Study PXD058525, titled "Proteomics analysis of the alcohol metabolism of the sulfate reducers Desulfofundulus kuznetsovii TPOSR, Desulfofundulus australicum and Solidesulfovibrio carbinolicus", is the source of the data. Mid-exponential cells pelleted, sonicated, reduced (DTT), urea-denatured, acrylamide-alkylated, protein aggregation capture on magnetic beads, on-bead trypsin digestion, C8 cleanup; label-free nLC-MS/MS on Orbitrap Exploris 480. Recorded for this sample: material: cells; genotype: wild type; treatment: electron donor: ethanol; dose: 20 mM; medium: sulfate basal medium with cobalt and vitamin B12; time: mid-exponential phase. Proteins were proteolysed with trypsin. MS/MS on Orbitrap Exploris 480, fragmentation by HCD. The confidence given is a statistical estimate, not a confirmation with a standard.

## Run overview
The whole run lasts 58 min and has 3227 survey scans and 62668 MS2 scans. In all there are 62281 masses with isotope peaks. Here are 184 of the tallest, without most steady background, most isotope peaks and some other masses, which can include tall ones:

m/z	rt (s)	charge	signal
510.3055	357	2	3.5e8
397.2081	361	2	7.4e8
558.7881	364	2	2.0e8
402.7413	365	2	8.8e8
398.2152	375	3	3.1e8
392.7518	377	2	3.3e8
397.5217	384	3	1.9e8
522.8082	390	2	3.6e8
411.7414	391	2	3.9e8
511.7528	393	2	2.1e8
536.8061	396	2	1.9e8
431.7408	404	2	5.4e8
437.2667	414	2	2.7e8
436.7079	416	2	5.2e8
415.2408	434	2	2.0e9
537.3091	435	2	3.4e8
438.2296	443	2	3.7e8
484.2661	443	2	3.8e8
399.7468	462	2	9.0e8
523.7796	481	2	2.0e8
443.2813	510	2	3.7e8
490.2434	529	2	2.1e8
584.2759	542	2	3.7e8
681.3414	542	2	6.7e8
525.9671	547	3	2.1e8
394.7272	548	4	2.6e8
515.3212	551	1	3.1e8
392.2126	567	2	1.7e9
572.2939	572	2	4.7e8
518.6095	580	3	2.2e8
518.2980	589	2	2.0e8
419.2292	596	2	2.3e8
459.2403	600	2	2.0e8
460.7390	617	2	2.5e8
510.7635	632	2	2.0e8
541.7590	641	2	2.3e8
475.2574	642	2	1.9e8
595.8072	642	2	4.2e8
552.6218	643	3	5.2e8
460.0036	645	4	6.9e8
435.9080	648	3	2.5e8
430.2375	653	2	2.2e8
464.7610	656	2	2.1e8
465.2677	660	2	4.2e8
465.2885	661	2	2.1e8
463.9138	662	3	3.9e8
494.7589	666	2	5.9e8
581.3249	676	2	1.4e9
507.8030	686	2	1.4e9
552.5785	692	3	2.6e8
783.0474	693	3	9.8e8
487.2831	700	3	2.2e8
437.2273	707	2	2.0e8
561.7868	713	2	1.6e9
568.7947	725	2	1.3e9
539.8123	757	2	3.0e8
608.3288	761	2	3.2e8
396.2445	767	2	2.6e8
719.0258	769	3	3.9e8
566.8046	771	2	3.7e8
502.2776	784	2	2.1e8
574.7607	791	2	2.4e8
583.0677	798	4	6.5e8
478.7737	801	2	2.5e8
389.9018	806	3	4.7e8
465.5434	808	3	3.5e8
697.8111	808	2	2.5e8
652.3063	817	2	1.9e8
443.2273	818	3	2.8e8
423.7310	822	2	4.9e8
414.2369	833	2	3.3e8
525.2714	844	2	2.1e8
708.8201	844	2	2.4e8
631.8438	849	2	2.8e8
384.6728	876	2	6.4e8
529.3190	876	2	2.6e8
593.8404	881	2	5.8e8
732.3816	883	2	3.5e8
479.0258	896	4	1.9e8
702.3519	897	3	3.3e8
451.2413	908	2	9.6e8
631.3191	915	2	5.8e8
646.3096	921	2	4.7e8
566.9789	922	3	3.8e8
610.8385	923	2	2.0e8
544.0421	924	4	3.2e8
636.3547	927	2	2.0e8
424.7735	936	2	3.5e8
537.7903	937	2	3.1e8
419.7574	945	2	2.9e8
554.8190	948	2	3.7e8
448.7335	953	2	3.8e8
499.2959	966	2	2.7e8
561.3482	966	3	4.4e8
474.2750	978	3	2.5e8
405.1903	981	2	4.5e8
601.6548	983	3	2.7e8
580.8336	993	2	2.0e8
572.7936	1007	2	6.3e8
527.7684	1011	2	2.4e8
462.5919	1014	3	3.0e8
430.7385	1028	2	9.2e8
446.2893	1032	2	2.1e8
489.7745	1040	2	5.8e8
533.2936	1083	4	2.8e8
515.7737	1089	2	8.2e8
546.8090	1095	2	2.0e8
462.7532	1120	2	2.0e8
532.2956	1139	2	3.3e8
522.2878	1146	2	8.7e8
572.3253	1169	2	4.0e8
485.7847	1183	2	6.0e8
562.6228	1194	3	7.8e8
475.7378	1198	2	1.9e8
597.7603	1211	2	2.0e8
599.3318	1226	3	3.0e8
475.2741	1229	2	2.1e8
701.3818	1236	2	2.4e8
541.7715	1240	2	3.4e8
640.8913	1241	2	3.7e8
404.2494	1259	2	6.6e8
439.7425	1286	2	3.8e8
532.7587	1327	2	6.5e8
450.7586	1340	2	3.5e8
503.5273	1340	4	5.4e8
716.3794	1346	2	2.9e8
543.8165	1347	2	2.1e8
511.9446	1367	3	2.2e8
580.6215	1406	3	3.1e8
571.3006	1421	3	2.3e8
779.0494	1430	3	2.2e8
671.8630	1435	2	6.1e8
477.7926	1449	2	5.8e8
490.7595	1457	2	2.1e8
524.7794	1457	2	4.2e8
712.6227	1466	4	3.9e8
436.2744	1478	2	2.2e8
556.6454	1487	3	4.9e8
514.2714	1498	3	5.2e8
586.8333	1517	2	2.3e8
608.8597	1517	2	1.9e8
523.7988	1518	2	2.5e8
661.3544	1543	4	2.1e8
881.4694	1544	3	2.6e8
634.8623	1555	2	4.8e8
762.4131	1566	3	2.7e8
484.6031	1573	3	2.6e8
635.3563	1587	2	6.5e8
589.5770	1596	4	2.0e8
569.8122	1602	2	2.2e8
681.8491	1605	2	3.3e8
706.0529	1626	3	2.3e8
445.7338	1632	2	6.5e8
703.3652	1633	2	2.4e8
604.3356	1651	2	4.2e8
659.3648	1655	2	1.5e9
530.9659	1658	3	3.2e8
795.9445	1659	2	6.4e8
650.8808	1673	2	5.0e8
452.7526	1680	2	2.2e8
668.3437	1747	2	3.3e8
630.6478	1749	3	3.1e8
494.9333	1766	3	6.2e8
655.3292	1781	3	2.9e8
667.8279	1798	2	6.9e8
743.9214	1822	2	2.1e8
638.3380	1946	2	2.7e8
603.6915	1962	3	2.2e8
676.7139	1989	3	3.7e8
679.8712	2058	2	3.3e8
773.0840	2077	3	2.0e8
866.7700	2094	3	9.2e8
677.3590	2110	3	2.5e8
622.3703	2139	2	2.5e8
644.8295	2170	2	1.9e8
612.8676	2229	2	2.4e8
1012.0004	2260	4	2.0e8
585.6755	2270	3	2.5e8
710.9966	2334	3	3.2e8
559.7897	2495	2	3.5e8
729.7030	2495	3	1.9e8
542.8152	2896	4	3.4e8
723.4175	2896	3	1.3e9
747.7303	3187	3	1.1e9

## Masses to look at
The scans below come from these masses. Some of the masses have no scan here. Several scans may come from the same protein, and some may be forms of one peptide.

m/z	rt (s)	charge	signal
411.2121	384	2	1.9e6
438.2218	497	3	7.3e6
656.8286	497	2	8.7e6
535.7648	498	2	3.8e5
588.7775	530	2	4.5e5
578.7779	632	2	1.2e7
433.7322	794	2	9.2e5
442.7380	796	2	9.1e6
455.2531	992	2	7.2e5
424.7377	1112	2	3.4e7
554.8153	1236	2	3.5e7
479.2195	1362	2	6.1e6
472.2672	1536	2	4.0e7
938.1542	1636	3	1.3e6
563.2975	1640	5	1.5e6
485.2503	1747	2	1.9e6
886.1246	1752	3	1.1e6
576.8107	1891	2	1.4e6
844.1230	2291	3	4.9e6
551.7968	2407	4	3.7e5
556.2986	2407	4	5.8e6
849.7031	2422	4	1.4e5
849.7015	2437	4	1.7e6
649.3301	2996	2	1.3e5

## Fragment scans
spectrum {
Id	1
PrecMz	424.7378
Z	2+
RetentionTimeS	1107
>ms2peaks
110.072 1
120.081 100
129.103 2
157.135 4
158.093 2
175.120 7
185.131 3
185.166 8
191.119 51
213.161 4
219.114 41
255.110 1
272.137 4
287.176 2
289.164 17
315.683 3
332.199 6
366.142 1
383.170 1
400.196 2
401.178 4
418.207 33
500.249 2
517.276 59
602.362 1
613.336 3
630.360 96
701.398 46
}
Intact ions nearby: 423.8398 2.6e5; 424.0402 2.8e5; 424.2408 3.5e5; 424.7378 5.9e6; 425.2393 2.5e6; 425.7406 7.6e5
Putative peptide: FALVENR (confidence 99%)
From: Aminotransferase (C3Y92_13280, A0A4P6HN30, Solidesulfovibrio carbinolicus)
Fragment ions: 120.081: F immonium, 630.360: y5, 517.276: y4, 191.119: a2, 701.398: y6, 219.114: b2, 418.207: y3, 289.164: y2, 185.166: internal LV-28, 175.120: y1, 332.199: b3, 213.161: internal LV, 157.135: internal AL-28, 272.137: y2-17, 401.178: y3-17, 613.336: y5-17, 315.683: y5^2, 185.131: internal AL, 400.196: y3-18, 500.249: y4-17, 158.093: y1-17

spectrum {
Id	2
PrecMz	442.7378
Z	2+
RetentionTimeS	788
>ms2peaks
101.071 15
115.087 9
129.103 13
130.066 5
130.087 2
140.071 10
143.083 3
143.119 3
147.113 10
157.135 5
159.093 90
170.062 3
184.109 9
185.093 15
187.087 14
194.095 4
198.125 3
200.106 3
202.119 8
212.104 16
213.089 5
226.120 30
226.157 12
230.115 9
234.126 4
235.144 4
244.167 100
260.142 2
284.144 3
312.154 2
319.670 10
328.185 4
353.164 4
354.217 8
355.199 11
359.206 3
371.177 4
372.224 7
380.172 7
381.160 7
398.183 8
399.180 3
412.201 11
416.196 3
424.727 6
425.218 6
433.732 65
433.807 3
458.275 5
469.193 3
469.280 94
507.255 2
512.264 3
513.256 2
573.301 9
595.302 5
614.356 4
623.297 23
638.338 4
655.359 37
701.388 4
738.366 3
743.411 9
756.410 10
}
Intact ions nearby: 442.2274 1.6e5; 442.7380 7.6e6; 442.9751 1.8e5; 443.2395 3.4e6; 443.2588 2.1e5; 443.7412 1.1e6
Putative peptide: QTWPQPK (confidence 99%)
From: Aminotransferase (C3Y92_13280, A0A4P6HN30, Solidesulfovibrio carbinolicus)
Fragment ions: 244.167: y2, 469.280: y4, 159.093: W immonium, 433.732: prec-18^2, 655.359: y5, 226.120: internal PQ, 623.297: b5-18, 212.104: b2-18, 101.071: a1, 129.103: y1-18, 226.157: y2-18, 355.199: y3-17, 412.201: internal WPQ, 756.410: y6, 319.670: y5-17^2, 147.113: y1, 230.115: b2, 354.217: y3-18, 398.183: b3-18, 202.119: a2, 372.224: y3, 213.089: b2-17, 328.185: y5^2, 638.338: y5-17, 235.144: y4^2, 416.196: b3, 738.366: b6, 198.125: internal PQ-28, 284.144: internal WP, 513.256: b4, 130.087: y1-17
Apparently also in the isolation window: AAGLDVSPR (2+, m/z 443.25): 143.083: b2, 200.106: b3, 359.206: y3, 458.275: y4, 573.301: y5, 743.411: y7

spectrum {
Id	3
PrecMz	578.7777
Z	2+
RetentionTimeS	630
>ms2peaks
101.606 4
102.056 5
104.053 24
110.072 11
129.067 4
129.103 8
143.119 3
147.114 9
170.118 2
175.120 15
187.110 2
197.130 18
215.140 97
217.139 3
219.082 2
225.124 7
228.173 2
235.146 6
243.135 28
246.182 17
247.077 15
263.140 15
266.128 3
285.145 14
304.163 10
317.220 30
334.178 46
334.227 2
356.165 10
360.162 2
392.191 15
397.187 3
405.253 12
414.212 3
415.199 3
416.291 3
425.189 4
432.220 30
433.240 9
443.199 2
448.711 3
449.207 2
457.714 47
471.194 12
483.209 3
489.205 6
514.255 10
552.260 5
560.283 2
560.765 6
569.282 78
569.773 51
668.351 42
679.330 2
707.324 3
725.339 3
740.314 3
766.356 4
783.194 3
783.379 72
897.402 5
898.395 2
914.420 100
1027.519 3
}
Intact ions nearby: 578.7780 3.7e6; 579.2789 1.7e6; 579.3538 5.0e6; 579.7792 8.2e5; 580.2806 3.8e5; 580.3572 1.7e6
Putative peptide: EIMDVHQER (confidence 99%)
From: Aminotransferase (C3Y92_13280, A0A4P6HN30, Solidesulfovibrio carbinolicus)
Fragment ions: 914.420: y7, 215.140: a2, 569.282: y4, 783.379: y6, 569.773: prec-18^2, 457.714: y7^2, 668.351: y5, 432.220: y3, 243.135: b2, 104.053: M immonium, 392.191: y6^2, 247.077: internal MD, 175.120: y1, 285.145: y4^2, 471.194: b4-18, 110.072: H immonium, 304.163: y2, 356.165: b3-18, 514.255: y8^2, 225.124: b2-18, 489.205: b4, 102.056: a1, 552.260: y4-17, 766.356: y6-17, 707.324: b6-18, 448.711: y7-18^2, 415.199: y3-17, 266.128: internal HQ, 414.212: y3-18, 725.339: b6, 483.209: b8-17^2, 360.162: internal IMD, 219.082: internal MD-28

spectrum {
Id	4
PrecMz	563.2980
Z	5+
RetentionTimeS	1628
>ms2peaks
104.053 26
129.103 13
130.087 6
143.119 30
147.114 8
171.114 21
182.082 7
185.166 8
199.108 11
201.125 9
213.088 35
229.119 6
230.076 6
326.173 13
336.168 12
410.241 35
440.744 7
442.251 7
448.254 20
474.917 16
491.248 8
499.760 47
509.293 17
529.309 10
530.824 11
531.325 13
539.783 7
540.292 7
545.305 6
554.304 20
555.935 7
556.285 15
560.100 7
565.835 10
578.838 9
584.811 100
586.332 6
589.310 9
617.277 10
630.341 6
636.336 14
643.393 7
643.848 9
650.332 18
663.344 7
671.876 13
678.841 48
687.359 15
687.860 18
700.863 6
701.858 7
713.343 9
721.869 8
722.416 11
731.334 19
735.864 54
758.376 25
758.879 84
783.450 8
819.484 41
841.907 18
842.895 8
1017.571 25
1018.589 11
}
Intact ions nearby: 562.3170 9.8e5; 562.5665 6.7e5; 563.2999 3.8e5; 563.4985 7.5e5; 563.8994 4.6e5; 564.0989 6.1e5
Putative peptide: RRNEDVIDLGMGNPDLPTPPHIVEK (confidence 99%)
From: Aminotransferase (C3Y92_13280, A0A4P6HN30, Solidesulfovibrio carbinolicus)
Fragment ions: 584.811: b10^2, 735.864: b13^2, 678.841: b12^2, 499.760: b8^2, 819.484: y7, 410.241: y7^2, 213.088: internal PD, 143.119: internal LG-28, 104.053: M immonium, 1017.571: y9, 171.114: internal LG, 448.254: y12^3, 841.907: b15^2, 650.332: b11^2, 509.293: y9^2, 326.173: internal PDL, 129.103: y1-18, 671.876: y12^2, 336.168: b5^2, 199.108: internal PT, 722.416: y6, 565.835: y10^2, 201.125: internal ID-28, 491.248: b8-17^2, 147.114: y1, 130.087: y1-17, 229.119: internal ID

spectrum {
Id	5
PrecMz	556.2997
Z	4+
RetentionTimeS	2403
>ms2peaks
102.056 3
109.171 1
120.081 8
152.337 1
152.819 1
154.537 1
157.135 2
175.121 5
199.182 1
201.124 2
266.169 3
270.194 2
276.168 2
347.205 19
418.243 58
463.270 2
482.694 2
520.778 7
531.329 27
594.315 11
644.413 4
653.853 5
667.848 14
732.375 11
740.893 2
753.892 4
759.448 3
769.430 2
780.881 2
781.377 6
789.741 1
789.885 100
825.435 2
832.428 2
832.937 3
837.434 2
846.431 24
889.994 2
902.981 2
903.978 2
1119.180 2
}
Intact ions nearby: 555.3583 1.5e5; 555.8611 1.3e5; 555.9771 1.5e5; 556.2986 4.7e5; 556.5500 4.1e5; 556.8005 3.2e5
Putative peptide: RIPISSDRDFFEDLLAATR (confidence 99%)
From: Aminotransferase (C3Y92_13280, A0A4P6HN30, Solidesulfovibrio carbinolicus)
Fragment ions: 789.885: b13^2, 418.243: y4, 531.329: y5, 846.431: b14^2, 347.205: y3, 667.848: b11^2, 732.375: b12^2, 594.315: b10^2, 120.081: F immonium, 520.778: b9^2, 781.377: b13-17^2, 175.121: y1, 644.413: y6, 266.169: y5^2, 759.448: y7, 102.056: E immonium, 276.168: y2, 837.434: b14-18^2, 270.194: b2, 201.124: internal IS, 780.881: b13-18^2, 902.981: b15^2, 769.430: b7, 463.270: b8^2

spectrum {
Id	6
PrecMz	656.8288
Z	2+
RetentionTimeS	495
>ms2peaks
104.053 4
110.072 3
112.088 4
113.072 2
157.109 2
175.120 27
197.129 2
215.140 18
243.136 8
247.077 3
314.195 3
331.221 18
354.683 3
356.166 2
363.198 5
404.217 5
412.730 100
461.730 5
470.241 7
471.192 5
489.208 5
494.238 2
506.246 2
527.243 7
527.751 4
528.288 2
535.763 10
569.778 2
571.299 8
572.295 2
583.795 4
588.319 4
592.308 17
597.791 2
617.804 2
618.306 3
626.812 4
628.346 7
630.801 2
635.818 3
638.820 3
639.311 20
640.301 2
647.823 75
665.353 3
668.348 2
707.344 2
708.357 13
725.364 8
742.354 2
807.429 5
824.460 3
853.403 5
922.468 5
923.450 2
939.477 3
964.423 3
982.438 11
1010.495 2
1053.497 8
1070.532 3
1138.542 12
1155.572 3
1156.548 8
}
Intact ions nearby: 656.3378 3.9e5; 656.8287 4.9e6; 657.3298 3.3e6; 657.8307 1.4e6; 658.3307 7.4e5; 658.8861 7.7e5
Compared with scan 3, the neutral mass is about 156.10 Da heavier. Recurring here: that scan's b2, b4 and y1. Shifted by that mass, divided by the ion's charge: that scan's y3 to 588.319 (y4 here), y4^2 to 363.198 (y5^2 here), y5 to 824.460 (y6 here), y6 to 939.477 (y7 here), y6^2 to 470.241 (y7^2 here).
Putative peptide: EIMDVHQERR (confidence 99%)
From: Aminotransferase (C3Y92_13280, A0A4P6HN30, Solidesulfovibrio carbinolicus)
Fragment ions: 412.730: y6^2, 647.823: prec-18^2, 175.120: y1, 331.221: y2, 215.140: a2, 592.308: y9^2, 708.357: y5-17, 1138.542: b9, 982.438: b8, 535.763: y8^2, 243.136: b2, 571.299: y4-17, 1053.497: y8-17, 527.243: y8-17^2, 470.241: y7^2, 807.429: y6-17, 363.198: y5^2, 404.217: y6-17^2, 471.192: b4-18, 489.208: b4, 922.468: y7-17, 461.730: y7-17^2, 853.403: b7, 583.795: y9-17^2, 104.053: M immonium, 112.088: R-17 immonium, 588.319: y4, 247.077: internal MD, 110.072: H immonium, 964.423: b8-18, 1070.532: y8, 824.460: y6, 314.195: y2-17, 939.477: y7, 354.683: y5-17^2, 157.109: y1-18, 494.238: internal VHQE, 356.166: b3-18, 569.778: b9^2

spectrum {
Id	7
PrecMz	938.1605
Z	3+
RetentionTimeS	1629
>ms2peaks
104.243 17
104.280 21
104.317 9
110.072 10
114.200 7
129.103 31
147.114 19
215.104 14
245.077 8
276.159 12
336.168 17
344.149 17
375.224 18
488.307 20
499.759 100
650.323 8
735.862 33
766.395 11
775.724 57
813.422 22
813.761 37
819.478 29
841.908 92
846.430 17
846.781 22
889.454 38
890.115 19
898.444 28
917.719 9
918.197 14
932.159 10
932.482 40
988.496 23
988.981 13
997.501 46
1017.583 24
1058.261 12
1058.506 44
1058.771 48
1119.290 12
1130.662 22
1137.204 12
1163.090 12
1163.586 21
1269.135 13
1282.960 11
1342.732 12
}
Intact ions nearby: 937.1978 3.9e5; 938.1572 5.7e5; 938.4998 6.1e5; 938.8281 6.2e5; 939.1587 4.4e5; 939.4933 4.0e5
Same neutral mass as scan 4, at another charge and at about the same time. The peaks in common include scan 4's b5^2, b8^2, b11^2, b13^2, b15^2, y1, y7 and y9.
Putative peptide: RRNEDVIDLGMGNPDLPTPPHIVEK (confidence 90%)
From: Aminotransferase (C3Y92_13280, A0A4P6HN30, Solidesulfovibrio carbinolicus)
Fragment ions: 499.759: b8^2, 841.908: b15^2, 997.501: b18^2, 932.482: prec-17^3, 889.454: b16-18^2, 735.862: b13^2, 129.103: y1-18, 819.478: y7, 898.444: b16^2, 1017.583: y9, 988.496: b18-18^2, 1130.662: y10, 1163.586: b21^2+i, 488.307: y4, 147.114: y1, 375.224: y3, 336.168: b5^2, 344.149: internal EDV, 215.104: internal DV, 1269.135: b23^2, 988.981: b18-17^2, 1342.732: y12, 1163.090: b21^2, 276.159: y2, 932.159: prec-18^3, 110.072: H immonium, 650.323: b11^2, 245.077: internal ED

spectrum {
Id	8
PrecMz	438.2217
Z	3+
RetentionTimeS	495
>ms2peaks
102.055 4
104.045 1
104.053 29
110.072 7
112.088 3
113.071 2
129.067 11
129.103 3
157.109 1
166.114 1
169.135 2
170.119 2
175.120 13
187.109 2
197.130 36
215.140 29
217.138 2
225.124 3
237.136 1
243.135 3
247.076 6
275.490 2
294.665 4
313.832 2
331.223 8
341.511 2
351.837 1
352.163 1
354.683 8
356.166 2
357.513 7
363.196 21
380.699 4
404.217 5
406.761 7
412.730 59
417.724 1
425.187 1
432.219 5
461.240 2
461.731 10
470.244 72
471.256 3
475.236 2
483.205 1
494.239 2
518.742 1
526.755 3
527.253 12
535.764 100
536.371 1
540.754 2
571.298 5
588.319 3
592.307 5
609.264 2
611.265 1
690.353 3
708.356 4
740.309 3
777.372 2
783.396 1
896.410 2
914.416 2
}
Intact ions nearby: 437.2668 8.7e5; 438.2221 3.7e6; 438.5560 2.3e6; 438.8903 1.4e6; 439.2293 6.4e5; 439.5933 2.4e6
Same neutral mass as scan 6, at another charge and at about the same time. Shared peaks include scan 6's y1, y2, y4, y5^2, y6^2, y7^2, y8^2 and y9^2.
Putative peptide: EIMDVHQERR (confidence 99%)
From: Aminotransferase (C3Y92_13280, A0A4P6HN30, Solidesulfovibrio carbinolicus)
Fragment ions: 535.764: y8^2, 470.244: y7^2, 412.730: y6^2, 215.140: a2, 104.053: M immonium, 363.196: y5^2, 175.120: y1, 527.253: y8-17^2, 461.731: y7-17^2, 331.223: y2, 354.683: y5-17^2, 110.072: H immonium, 357.513: y8^3, 247.076: internal MD, 571.298: y4-17, 592.307: y9^2, 404.217: y6-17^2, 432.219: prec-18^3, 102.055: a1, 294.665: y4^2, 708.356: y5-17, 243.135: b2, 112.088: R-17 immonium, 225.124: b2-18, 588.319: y4, 526.755: y8-18^2, 313.832: y7^3, 461.240: y7-18^2, 494.239: internal VHQE, 356.166: b3-18, 352.163: internal DVH, 237.136: internal VH, 157.109: y1-18, 166.114: y2^2, 483.205: b8-17^2

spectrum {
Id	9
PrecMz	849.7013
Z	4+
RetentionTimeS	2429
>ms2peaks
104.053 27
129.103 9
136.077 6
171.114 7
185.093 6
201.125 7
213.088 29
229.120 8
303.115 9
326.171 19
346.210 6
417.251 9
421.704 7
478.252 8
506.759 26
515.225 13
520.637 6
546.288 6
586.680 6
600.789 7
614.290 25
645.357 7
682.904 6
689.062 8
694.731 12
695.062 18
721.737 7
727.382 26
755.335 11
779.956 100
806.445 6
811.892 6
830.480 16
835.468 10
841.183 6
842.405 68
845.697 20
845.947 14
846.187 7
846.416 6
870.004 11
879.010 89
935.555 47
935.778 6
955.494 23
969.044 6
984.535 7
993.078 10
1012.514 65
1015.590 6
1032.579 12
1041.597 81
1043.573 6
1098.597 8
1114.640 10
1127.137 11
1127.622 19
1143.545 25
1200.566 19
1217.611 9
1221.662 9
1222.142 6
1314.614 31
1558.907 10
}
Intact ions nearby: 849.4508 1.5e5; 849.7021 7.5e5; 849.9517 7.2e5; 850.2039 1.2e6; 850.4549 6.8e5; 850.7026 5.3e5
Putative peptide: RNEDVIDLGMGNPDLPTPPHIVEKLVEAAQK (confidence 99%)
From: Aminotransferase (C3Y92_13280, A0A4P6HN30, Solidesulfovibrio carbinolicus)
Fragment ions: 779.956: y14^2, 879.010: y16^2, 1041.597: y19^2, 842.405: b7, 1012.514: b9, 935.555: y17^2, 1314.614: b12, 213.088: internal PD, 104.053: M immonium, 727.382: b6, 506.759: b9^2, 614.290: b5, 1143.545: b10, 955.494: b8, 1200.566: b11, 326.171: internal PDL, 695.062: y19^3+i, 830.480: y15^2, 515.225: b4, 694.731: y19^3, 1032.579: y19-18^2, 755.335: b14-17^2, 870.004: y16-18^2, 1127.137: y21^2, 1114.640: y10, 1558.907: y14, 993.078: y18^2, 129.103: y1-18, 417.251: y4, 303.115: internal MGN, 478.252: b8^2, 1098.597: y20^2, 229.120: internal ID, 421.704: b7^2, 171.114: internal LG, 201.125: internal ID-28, 600.789: b11^2, 984.535: y18-17^2, 645.357: y6, 346.210: y3, 136.077: b2^2, 811.892: b15-17^2, 546.288: y5, 185.093: internal PD-28, 682.904: y12^2, 1015.590: y9

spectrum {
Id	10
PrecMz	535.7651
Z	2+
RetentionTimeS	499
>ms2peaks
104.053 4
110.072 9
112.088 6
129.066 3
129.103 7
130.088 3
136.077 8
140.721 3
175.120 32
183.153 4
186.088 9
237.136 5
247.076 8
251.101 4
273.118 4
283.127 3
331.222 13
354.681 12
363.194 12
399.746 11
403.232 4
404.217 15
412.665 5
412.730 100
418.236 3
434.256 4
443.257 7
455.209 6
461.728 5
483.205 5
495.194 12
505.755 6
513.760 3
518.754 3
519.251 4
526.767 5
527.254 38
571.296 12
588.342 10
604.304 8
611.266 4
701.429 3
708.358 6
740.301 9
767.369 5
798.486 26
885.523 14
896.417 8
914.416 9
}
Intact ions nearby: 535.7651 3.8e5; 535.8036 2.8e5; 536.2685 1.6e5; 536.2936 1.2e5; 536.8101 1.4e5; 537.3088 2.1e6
Relative to scan 6, the neutral mass is about 242.13 Da lighter. The two peak together, so the shorter may have broken off the longer in the ion source. Shared peaks include scan 6's y1, y2, y5^2 and y6^2. Shifted by that mass: scan 6's b4 to 247.076 (b2 here), b7 to 611.266 (b5 here), b8 to 740.301 (b6 here), b9 to 896.417 (b7 here).
Putative peptide: MDVHQERR (confidence 99%)
From: Aminotransferase (C3Y92_13280, A0A4P6HN30, Solidesulfovibrio carbinolicus)
Fragment ions: 412.730: y6^2, 527.254: prec-17^2, 175.120: y1, 404.217: y6-17^2, 331.222: y2, 354.681: y5-17^2, 571.296: y4-17, 363.194: y5^2, 740.301: b6, 110.072: H immonium, 896.417: b7, 247.076: b2, 455.209: a4, 708.358: y5-17, 112.088: R-17 immonium, 483.205: b4, 237.136: internal VH, 461.728: y7-17^2, 611.266: b5, 104.053: M immonium

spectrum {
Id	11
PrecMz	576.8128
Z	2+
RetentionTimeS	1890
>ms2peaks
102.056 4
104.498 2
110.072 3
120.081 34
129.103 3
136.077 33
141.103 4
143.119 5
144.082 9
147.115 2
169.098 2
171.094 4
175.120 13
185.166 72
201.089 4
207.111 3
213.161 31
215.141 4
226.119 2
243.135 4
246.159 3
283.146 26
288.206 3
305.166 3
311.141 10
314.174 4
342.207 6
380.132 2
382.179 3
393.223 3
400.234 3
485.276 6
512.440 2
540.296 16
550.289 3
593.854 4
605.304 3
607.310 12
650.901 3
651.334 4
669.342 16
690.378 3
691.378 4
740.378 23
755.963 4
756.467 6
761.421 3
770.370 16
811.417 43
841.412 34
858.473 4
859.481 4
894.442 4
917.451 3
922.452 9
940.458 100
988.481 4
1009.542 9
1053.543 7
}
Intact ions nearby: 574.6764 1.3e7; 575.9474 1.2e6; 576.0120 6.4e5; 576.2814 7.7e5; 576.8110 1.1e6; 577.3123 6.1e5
Putative peptide: VIEAAEFFAR (confidence 99%)
From: ADP-ribosylglycohydrolase family protein (C3Y92_11310, A0A4P6HM37, Solidesulfovibrio carbinolicus)
Fragment ions: 940.458: y8, 185.166: a2, 811.417: y7, 120.081: F immonium, 213.161: b2, 740.378: y6, 669.342: y5, 540.296: y4, 175.120: y1, 922.452: y8-18, 1053.543: y9, 342.207: b3, 243.135: internal IE, 201.089: internal EA, 102.056: E immonium, 314.174: internal IEA, 651.334: y5-18, 215.141: internal IE-28, 246.159: y2, 393.223: y3
Apparently also in the isolation window: YFAYGPMFR (2+, m/z 576.27): 311.141: b2, 382.179: b3, 607.310: y5, 770.370: y6, 841.412: y7, 988.481: y8

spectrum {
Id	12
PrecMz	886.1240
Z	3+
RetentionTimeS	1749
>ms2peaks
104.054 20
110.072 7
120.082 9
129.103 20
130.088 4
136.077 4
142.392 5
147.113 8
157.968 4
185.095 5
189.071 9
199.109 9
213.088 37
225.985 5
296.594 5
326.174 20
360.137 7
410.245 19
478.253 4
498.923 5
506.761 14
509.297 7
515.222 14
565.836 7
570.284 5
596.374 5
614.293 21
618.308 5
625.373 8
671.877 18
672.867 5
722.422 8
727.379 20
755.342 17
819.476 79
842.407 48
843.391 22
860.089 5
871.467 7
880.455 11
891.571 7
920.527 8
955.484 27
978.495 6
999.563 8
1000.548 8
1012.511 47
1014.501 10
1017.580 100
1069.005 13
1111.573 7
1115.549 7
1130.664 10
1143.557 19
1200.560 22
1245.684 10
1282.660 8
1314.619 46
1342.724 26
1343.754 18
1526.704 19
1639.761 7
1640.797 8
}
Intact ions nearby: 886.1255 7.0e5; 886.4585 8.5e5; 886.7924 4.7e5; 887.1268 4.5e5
Compared with scan 4, the neutral mass is about 156.10 Da lighter. The peaks in common include that scan's y1, y6, y7, y7^2, y9, y9^2, y10^2 and y12^2. Shifted by that mass, divided by the ion's charge: that scan's b10^2 to 506.761 (b9^2 here).
Putative peptide: RNEDVIDLGMGNPDLPTPPHIVEK (confidence 99%)
From: Aminotransferase (C3Y92_13280, A0A4P6HN30, Solidesulfovibrio carbinolicus)
Fragment ions: 1017.580: y9, 819.476: y7, 842.407: b7, 1012.511: b9, 1314.619: b12, 213.088: internal PD, 955.484: b8, 1342.724: y12, 1200.560: b11, 614.293: b5, 727.379: b6, 104.054: M immonium, 129.103: y1-18, 326.174: internal PDL, 1143.557: b10, 1526.704: b14, 410.245: y7^2, 671.877: y12^2, 755.342: b14-17^2, 506.761: b9^2, 515.222: b4, 880.455: prec-17^3, 1245.684: y11, 1130.664: y10, 199.109: internal PT, 189.071: internal GM, 722.422: y6, 1000.548: y9-17, 147.113: y1, 920.527: y8, 999.563: y9-18, 625.373: y5, 1639.761: b15, 509.297: y9^2, 110.072: H immonium, 565.836: y10^2, 360.137: internal GMGN, 185.095: internal PD-28, 478.253: b8^2, 136.077: b2^2, 130.088: y1-17

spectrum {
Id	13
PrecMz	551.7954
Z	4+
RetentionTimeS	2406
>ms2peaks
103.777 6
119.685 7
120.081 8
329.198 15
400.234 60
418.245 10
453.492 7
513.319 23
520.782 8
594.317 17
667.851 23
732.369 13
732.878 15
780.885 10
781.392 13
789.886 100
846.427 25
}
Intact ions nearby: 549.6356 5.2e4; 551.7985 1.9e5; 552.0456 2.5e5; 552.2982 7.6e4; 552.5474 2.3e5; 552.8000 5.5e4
Putative peptide: RIPISSDRDFFEDLLAAT(-18.01)R (confidence 40%) or something unlisted (confidence 60%)
From: Aminotransferase (C3Y92_13280, A0A4P6HN30, Solidesulfovibrio carbinolicus), if the peptide is right
Fragment ions: 789.886: b13^2, 400.234: y4, 846.427: b14^2, 667.851: b11^2, 513.319: y5, 594.317: b10^2, 329.198: y3, 732.369: b12^2, 781.392: b13-18^2+i, 780.885: b13-18^2, 120.081: F immonium, 520.782: b9^2

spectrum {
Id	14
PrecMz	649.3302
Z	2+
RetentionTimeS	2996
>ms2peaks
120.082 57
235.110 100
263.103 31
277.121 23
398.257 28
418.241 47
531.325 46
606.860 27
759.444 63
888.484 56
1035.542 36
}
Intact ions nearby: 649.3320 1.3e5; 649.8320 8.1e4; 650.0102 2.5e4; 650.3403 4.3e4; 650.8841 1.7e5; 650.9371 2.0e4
Compared with scan 5, the neutral mass is about 924.52 Da lighter. Recurring here: that scan's y4, y5 and y7.
Putative peptide: DFFEDLLAATR (confidence 99%)
From: Aminotransferase (C3Y92_13280, A0A4P6HN30, Solidesulfovibrio carbinolicus)
Fragment ions: 235.110: a2, 759.444: y7, 120.082: F immonium, 888.484: y8, 418.241: y4, 531.325: y5, 1035.542: y9, 263.103: b2, 277.121: internal FE

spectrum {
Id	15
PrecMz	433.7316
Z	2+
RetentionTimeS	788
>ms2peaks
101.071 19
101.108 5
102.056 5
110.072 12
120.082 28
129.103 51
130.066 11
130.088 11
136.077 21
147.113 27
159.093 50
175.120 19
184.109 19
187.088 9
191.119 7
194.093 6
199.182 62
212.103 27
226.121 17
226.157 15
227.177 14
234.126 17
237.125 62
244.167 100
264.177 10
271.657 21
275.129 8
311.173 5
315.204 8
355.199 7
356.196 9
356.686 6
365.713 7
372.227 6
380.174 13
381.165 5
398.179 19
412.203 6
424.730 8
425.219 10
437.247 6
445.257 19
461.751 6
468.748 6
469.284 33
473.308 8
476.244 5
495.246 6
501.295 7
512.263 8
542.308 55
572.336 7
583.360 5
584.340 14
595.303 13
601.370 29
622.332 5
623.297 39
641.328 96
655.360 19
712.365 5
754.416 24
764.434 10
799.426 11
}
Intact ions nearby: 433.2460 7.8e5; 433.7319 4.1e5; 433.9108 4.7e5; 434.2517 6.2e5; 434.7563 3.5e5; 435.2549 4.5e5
Relative to scan 2, the neutral mass is about 18.01 Da lighter. The peaks in common include scan 2's y1, y2, y3, y4 and y5. Moved by the same mass: scan 2's b2 to 212.103, b3 to 398.179.
Putative peptide: QT(-18.01)WPQPK (confidence 90%)
From: Aminotransferase (C3Y92_13280, A0A4P6HN30, Solidesulfovibrio carbinolicus)
Fragment ions: 244.167: y2, 129.103: y1-18, 159.093: W immonium, 623.297: b5, 469.284: y4, 212.103: b2, 147.113: y1, 101.071: a1, 398.179: b3, 184.109: a2, 655.360: y5, 226.157: y2-18, 380.174: b3-18, 595.303: a5, 130.088: y1-17, 425.219: prec-17^2, 424.730: prec-18^2, 355.199: y3-17, 372.227: y3, 412.203: internal WPQ, 194.093: b2-18, 101.108: K immonium

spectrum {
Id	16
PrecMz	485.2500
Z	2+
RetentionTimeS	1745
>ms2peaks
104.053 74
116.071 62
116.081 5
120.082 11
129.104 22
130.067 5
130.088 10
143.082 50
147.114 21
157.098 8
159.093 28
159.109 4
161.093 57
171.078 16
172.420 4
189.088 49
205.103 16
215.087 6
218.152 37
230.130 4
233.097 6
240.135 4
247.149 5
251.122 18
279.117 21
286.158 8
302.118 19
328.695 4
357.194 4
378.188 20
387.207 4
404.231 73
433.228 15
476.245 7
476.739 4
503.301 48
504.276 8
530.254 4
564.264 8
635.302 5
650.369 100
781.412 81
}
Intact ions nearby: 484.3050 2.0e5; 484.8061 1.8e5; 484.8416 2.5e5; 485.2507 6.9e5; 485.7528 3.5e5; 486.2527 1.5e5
Putative peptide: STMFVWAK (confidence 99%)
From: Aminotransferase (C3Y92_13280, A0A4P6HN30, Solidesulfovibrio carbinolicus)
Fragment ions: 650.369: y5, 781.412: y6, 104.053: M immonium, 404.231: y3, 161.093: a2, 189.088: b2, 503.301: y4, 218.152: y2, 159.093: W immonium, 129.104: y1-18, 147.114: y1, 279.117: internal MF, 378.188: internal MFV, 302.118: b3-18, 251.122: internal MF-28, 205.103: internal TM-28, 171.078: b2-18, 433.228: internal FVW, 120.082: F immonium, 130.088: y1-17, 286.158: internal VW, 564.264: internal MFVW, 476.245: prec-18^2, 215.087: internal TM-18, 233.097: internal TM, 476.739: prec-17^2, 357.194: internal VWA, 387.207: y3-17

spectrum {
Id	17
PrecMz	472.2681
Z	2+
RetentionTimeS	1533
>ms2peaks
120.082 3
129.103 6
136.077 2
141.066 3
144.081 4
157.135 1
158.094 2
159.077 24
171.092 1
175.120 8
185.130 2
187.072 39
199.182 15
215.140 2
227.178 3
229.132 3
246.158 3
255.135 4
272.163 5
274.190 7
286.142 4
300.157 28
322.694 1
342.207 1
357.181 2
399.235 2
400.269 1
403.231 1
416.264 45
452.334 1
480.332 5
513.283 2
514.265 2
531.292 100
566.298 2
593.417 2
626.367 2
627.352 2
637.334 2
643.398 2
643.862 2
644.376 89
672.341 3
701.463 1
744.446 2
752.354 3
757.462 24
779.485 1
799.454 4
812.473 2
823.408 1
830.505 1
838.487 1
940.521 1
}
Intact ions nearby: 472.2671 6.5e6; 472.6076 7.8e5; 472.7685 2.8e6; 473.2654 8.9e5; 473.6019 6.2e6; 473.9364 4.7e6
Putative peptide: DALIDGLAR (confidence 99%)
From: Aminotransferase (C3Y92_13280, A0A4P6HN30, Solidesulfovibrio carbinolicus)
Fragment ions: 531.292: y5, 644.376: y6, 416.264: y4, 187.072: b2, 300.157: b3, 159.077: a2, 757.462: y7, 199.182: internal LI-28, 175.120: y1, 272.163: a3, 286.142: internal IDG, 227.178: internal LI, 229.132: y2-17, 246.158: y2, 357.181: internal DGLA, 185.130: internal AL, 514.265: y5-17, 399.235: y4-17, 627.352: y6-17, 513.283: y5-18, 158.094: y1-17, 626.367: y6-18, 157.135: internal AL-28, 342.207: internal LID, 322.694: y6^2

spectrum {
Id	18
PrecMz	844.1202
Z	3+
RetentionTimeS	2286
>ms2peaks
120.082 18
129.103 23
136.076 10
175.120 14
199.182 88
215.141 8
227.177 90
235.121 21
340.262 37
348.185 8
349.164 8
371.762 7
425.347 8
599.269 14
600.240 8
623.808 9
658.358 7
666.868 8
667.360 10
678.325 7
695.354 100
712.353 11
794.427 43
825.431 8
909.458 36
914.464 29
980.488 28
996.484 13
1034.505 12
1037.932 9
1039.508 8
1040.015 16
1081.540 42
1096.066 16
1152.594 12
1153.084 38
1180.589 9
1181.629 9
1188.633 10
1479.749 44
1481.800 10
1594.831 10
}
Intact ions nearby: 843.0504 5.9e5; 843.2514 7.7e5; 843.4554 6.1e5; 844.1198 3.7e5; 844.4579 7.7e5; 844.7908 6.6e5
Putative peptide: LLIISYPHNPTTVTADVPFFER (confidence 99%)
From: Aminotransferase (C3Y92_13280, A0A4P6HN30, Solidesulfovibrio carbinolicus)
Fragment ions: 695.354: y5, 227.177: b2, 199.182: a2, 1479.749: y13, 794.427: y6, 1081.540: y9, 340.262: b3, 909.458: y7, 914.464: y16^2, 980.488: y8, 235.121: internal PH, 120.082: F immonium, 1040.015: y18^2+i, 1096.066: y19^2, 175.120: y1, 1152.594: y20^2, 136.076: Y immonium, 667.360: b12-17^2, 1180.589: y10, 666.868: b12-18^2, 349.164: internal PHN, 1039.508: y18^2, 348.185: y5^2, 678.325: y5-17

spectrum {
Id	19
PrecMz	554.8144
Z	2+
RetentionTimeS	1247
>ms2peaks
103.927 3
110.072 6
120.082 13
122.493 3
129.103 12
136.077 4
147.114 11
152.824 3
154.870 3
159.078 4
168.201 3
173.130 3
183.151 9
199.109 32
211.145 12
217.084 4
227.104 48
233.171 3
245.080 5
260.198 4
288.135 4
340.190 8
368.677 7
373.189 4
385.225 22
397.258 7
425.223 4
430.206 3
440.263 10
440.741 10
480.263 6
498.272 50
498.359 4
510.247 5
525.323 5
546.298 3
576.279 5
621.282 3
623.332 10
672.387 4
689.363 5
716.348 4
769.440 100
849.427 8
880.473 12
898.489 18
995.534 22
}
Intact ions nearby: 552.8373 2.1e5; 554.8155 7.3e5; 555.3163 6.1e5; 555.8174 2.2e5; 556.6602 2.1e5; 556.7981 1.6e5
Putative peptide: IPEPFQHLK (confidence 99%)
From: Aminotransferase (C3Y92_13280, A0A4P6HN30, Solidesulfovibrio carbinolicus)
Fragment ions: 769.440: y6, 498.272: y8^2, 227.104: internal PE, 199.109: internal PE-28, 385.225: y6^2, 995.534: y8, 898.489: y7, 120.082: F immonium, 880.473: y7-18, 211.145: b2, 129.103: y1-18, 147.114: y1, 440.741: y7-18^2, 623.332: internal PFQHL, 183.151: a2, 849.427: b7, 340.190: b3, 397.258: y3, 110.072: H immonium, 510.247: internal PFQH, 525.323: y4, 260.198: y2, 425.223: b7^2, 672.387: y5, 373.189: internal PFQ, 546.298: prec-17^2

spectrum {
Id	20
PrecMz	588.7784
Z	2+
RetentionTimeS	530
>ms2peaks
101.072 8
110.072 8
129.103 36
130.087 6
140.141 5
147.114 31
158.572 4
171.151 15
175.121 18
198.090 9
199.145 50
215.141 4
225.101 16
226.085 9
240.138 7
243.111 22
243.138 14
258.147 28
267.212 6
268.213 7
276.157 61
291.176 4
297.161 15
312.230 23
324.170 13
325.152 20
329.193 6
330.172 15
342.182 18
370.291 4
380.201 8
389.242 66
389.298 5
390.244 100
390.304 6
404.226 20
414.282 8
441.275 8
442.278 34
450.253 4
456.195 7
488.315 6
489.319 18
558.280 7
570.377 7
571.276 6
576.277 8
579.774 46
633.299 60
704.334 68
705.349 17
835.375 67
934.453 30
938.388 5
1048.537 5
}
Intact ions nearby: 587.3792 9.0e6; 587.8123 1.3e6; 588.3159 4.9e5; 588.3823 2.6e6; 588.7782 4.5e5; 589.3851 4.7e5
Putative peptide: QNVMAGGDSAAR (confidence 99%)
From: ADP-ribosylglycohydrolase family protein (C3Y92_11310, A0A4P6HM37, Solidesulfovibrio carbinolicus)
Fragment ions: 704.334: y8, 835.375: y9, 633.299: y7, 579.774: prec-18^2, 934.453: y10, 243.111: b2, 325.152: b3-17, 404.226: y4, 175.121: y1, 342.182: b3, 225.101: b2-18, 324.170: b3-18, 226.085: b2-17, 101.072: a1, 576.277: y6, 456.195: b4-17

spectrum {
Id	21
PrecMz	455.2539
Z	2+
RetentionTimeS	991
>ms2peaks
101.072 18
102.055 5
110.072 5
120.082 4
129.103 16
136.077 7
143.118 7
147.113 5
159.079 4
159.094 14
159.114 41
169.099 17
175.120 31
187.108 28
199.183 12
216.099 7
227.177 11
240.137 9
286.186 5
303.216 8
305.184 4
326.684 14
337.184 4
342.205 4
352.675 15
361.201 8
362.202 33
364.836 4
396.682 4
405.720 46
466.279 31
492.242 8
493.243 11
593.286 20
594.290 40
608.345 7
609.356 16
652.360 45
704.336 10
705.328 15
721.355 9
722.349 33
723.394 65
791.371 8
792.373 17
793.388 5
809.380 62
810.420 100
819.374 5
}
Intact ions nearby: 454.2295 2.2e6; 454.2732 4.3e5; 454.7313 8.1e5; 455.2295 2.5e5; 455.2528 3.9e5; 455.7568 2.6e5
Putative peptide: VSAWYKR (confidence 99%)
From: Aminotransferase (C3Y92_13280, A0A4P6HN30, Solidesulfovibrio carbinolicus)
Fragment ions: 810.420: y6, 723.394: y5, 405.720: y6^2, 652.360: y4, 159.114: a2, 362.202: y5^2, 175.120: y1, 466.279: y3, 187.108: b2, 169.099: b2-18, 159.094: W immonium, 326.684: y4^2, 240.137: b3-18, 303.216: y2, 136.077: Y immonium, 286.186: y2-17, 159.079: internal SA

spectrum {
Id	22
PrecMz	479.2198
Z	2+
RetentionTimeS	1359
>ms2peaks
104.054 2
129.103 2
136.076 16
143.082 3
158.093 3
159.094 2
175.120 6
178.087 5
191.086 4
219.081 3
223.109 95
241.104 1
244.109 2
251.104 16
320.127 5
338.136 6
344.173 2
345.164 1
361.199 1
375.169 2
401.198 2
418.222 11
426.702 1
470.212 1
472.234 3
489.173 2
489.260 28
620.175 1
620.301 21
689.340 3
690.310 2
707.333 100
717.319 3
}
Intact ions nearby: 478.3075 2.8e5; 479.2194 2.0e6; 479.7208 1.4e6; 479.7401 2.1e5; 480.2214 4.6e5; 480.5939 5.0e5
Putative peptide: SYSMAGWR (confidence 99%)
From: Aminotransferase (C3Y92_13280, A0A4P6HN30, Solidesulfovibrio carbinolicus)
Fragment ions: 707.333: y6, 223.109: a2, 489.260: y4, 620.301: y5, 251.104: b2, 136.076: Y immonium, 418.222: y3, 175.120: y1, 338.136: b3, 320.127: b3-18, 191.086: internal SM-28, 472.234: y4-17, 219.081: internal SM, 158.093: y1-17, 344.173: y2-17, 159.094: W immonium, 104.054: M immonium, 401.198: y3-17, 690.310: y6-17, 244.109: internal GW, 361.199: y2, 345.164: y6-18^2, 470.212: prec-18^2

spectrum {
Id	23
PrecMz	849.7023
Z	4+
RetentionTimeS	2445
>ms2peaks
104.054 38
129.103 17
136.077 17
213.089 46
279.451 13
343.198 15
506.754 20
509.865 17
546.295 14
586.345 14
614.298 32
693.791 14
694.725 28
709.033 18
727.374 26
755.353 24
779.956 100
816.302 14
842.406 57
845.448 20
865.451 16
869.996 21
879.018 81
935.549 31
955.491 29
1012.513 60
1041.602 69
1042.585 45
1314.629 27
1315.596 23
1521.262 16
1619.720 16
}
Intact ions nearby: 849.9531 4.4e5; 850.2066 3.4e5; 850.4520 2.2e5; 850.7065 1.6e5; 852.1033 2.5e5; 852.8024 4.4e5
Same precursor as scan 9 and at about the same time. Shared peaks include that scan's b9^2, b12, y5, y14^2, y16^2, y17^2, y19^2 and y19^3.
Putative peptide: RNEDVIDLGMGNPDLPTPPHIVEKLVEAAQK (confidence 90%)
From: Aminotransferase (C3Y92_13280, A0A4P6HN30, Solidesulfovibrio carbinolicus)
Fragment ions: 779.956: y14^2, 879.018: y16^2, 1041.602: y19^2, 1012.513: b9, 842.406: b7, 213.089: internal PD, 104.054: M immonium, 614.298: b5, 935.549: y17^2, 955.491: b8, 694.725: y19^3, 1314.629: b12, 727.374: b6, 755.353: b14-17^2, 869.996: y16-18^2, 506.754: b9^2, 845.448: prec-17^4, 129.103: y1-18, 136.077: b2^2, 546.295: y5, 586.345: y16^3

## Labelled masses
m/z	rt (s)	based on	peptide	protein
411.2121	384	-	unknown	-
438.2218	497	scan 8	EIMDVHQERR	Aminotransferase (A0A4P6HN30)
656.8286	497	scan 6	EIMDVHQERR	Aminotransferase (A0A4P6HN30)
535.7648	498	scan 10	MDVHQERR	Aminotransferase (A0A4P6HN30)
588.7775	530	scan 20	QNVMAGGDSAAR	ADP-ribosylglycohydrolase family protein (A0A4P6HM37)
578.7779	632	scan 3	EIMDVHQER	Aminotransferase (A0A4P6HN30)
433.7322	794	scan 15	QT(-18.01)WPQPK	Aminotransferase (A0A4P6HN30)
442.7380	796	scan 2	QTWPQPK	Aminotransferase (A0A4P6HN30)
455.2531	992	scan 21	VSAWYKR	Aminotransferase (A0A4P6HN30)
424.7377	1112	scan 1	FALVENR	Aminotransferase (A0A4P6HN30)
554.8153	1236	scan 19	IPEPFQHLK	Aminotransferase (A0A4P6HN30)
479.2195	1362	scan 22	SYSMAGWR	Aminotransferase (A0A4P6HN30)
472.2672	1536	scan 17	DALIDGLAR	Aminotransferase (A0A4P6HN30)
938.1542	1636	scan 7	RRNEDVIDLGMGNPDLPTPPHIVEK	Aminotransferase (A0A4P6HN30)
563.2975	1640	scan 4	RRNEDVIDLGMGNPDLPTPPHIVEK	Aminotransferase (A0A4P6HN30)
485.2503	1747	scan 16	STMFVWAK	Aminotransferase (A0A4P6HN30)
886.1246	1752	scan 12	RNEDVIDLGMGNPDLPTPPHIVEK	Aminotransferase (A0A4P6HN30)
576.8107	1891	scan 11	VIEAAEFFAR	ADP-ribosylglycohydrolase family protein (A0A4P6HM37)
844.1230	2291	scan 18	LLIISYPHNPTTVTADVPFFER	Aminotransferase (A0A4P6HN30)
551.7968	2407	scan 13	RIPISSDRDFFEDLLAAT(-18.01)R (only a guess)	Aminotransferase (A0A4P6HN30), if the peptide is right
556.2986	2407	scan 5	RIPISSDRDFFEDLLAATR	Aminotransferase (A0A4P6HN30)
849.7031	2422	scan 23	RNEDVIDLGMGNPDLPTPPHIVEKLVEAAQK	Aminotransferase (A0A4P6HN30)
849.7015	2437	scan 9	RNEDVIDLGMGNPDLPTPPHIVEKLVEAAQK	Aminotransferase (A0A4P6HN30)
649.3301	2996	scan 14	DFFEDLLAATR	Aminotransferase (A0A4P6HN30)

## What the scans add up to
- Scans 1, 2, 3, 4, 5, 6, 7, 8, 9, 10, 12, 14, 15, 16, 17, 18, 19, 21, 22 and 23: 16 peptides of Aminotransferase (C3Y92_13280, A0A4P6HN30, Solidesulfovibrio carbinolicus). These scans cover residues 27-58, 77-83, 142-189, 239-246, 292-310, 320-336 and 368-374 of its 390 residues. Scan 13 may belong here too.
- Scans 11 and 20: 2 peptides of ADP-ribosylglycohydrolase family protein (C3Y92_11310, A0A4P6HM37, Solidesulfovibrio carbinolicus). These scans cover residues 162-171 and 251-262 of its 304 residues.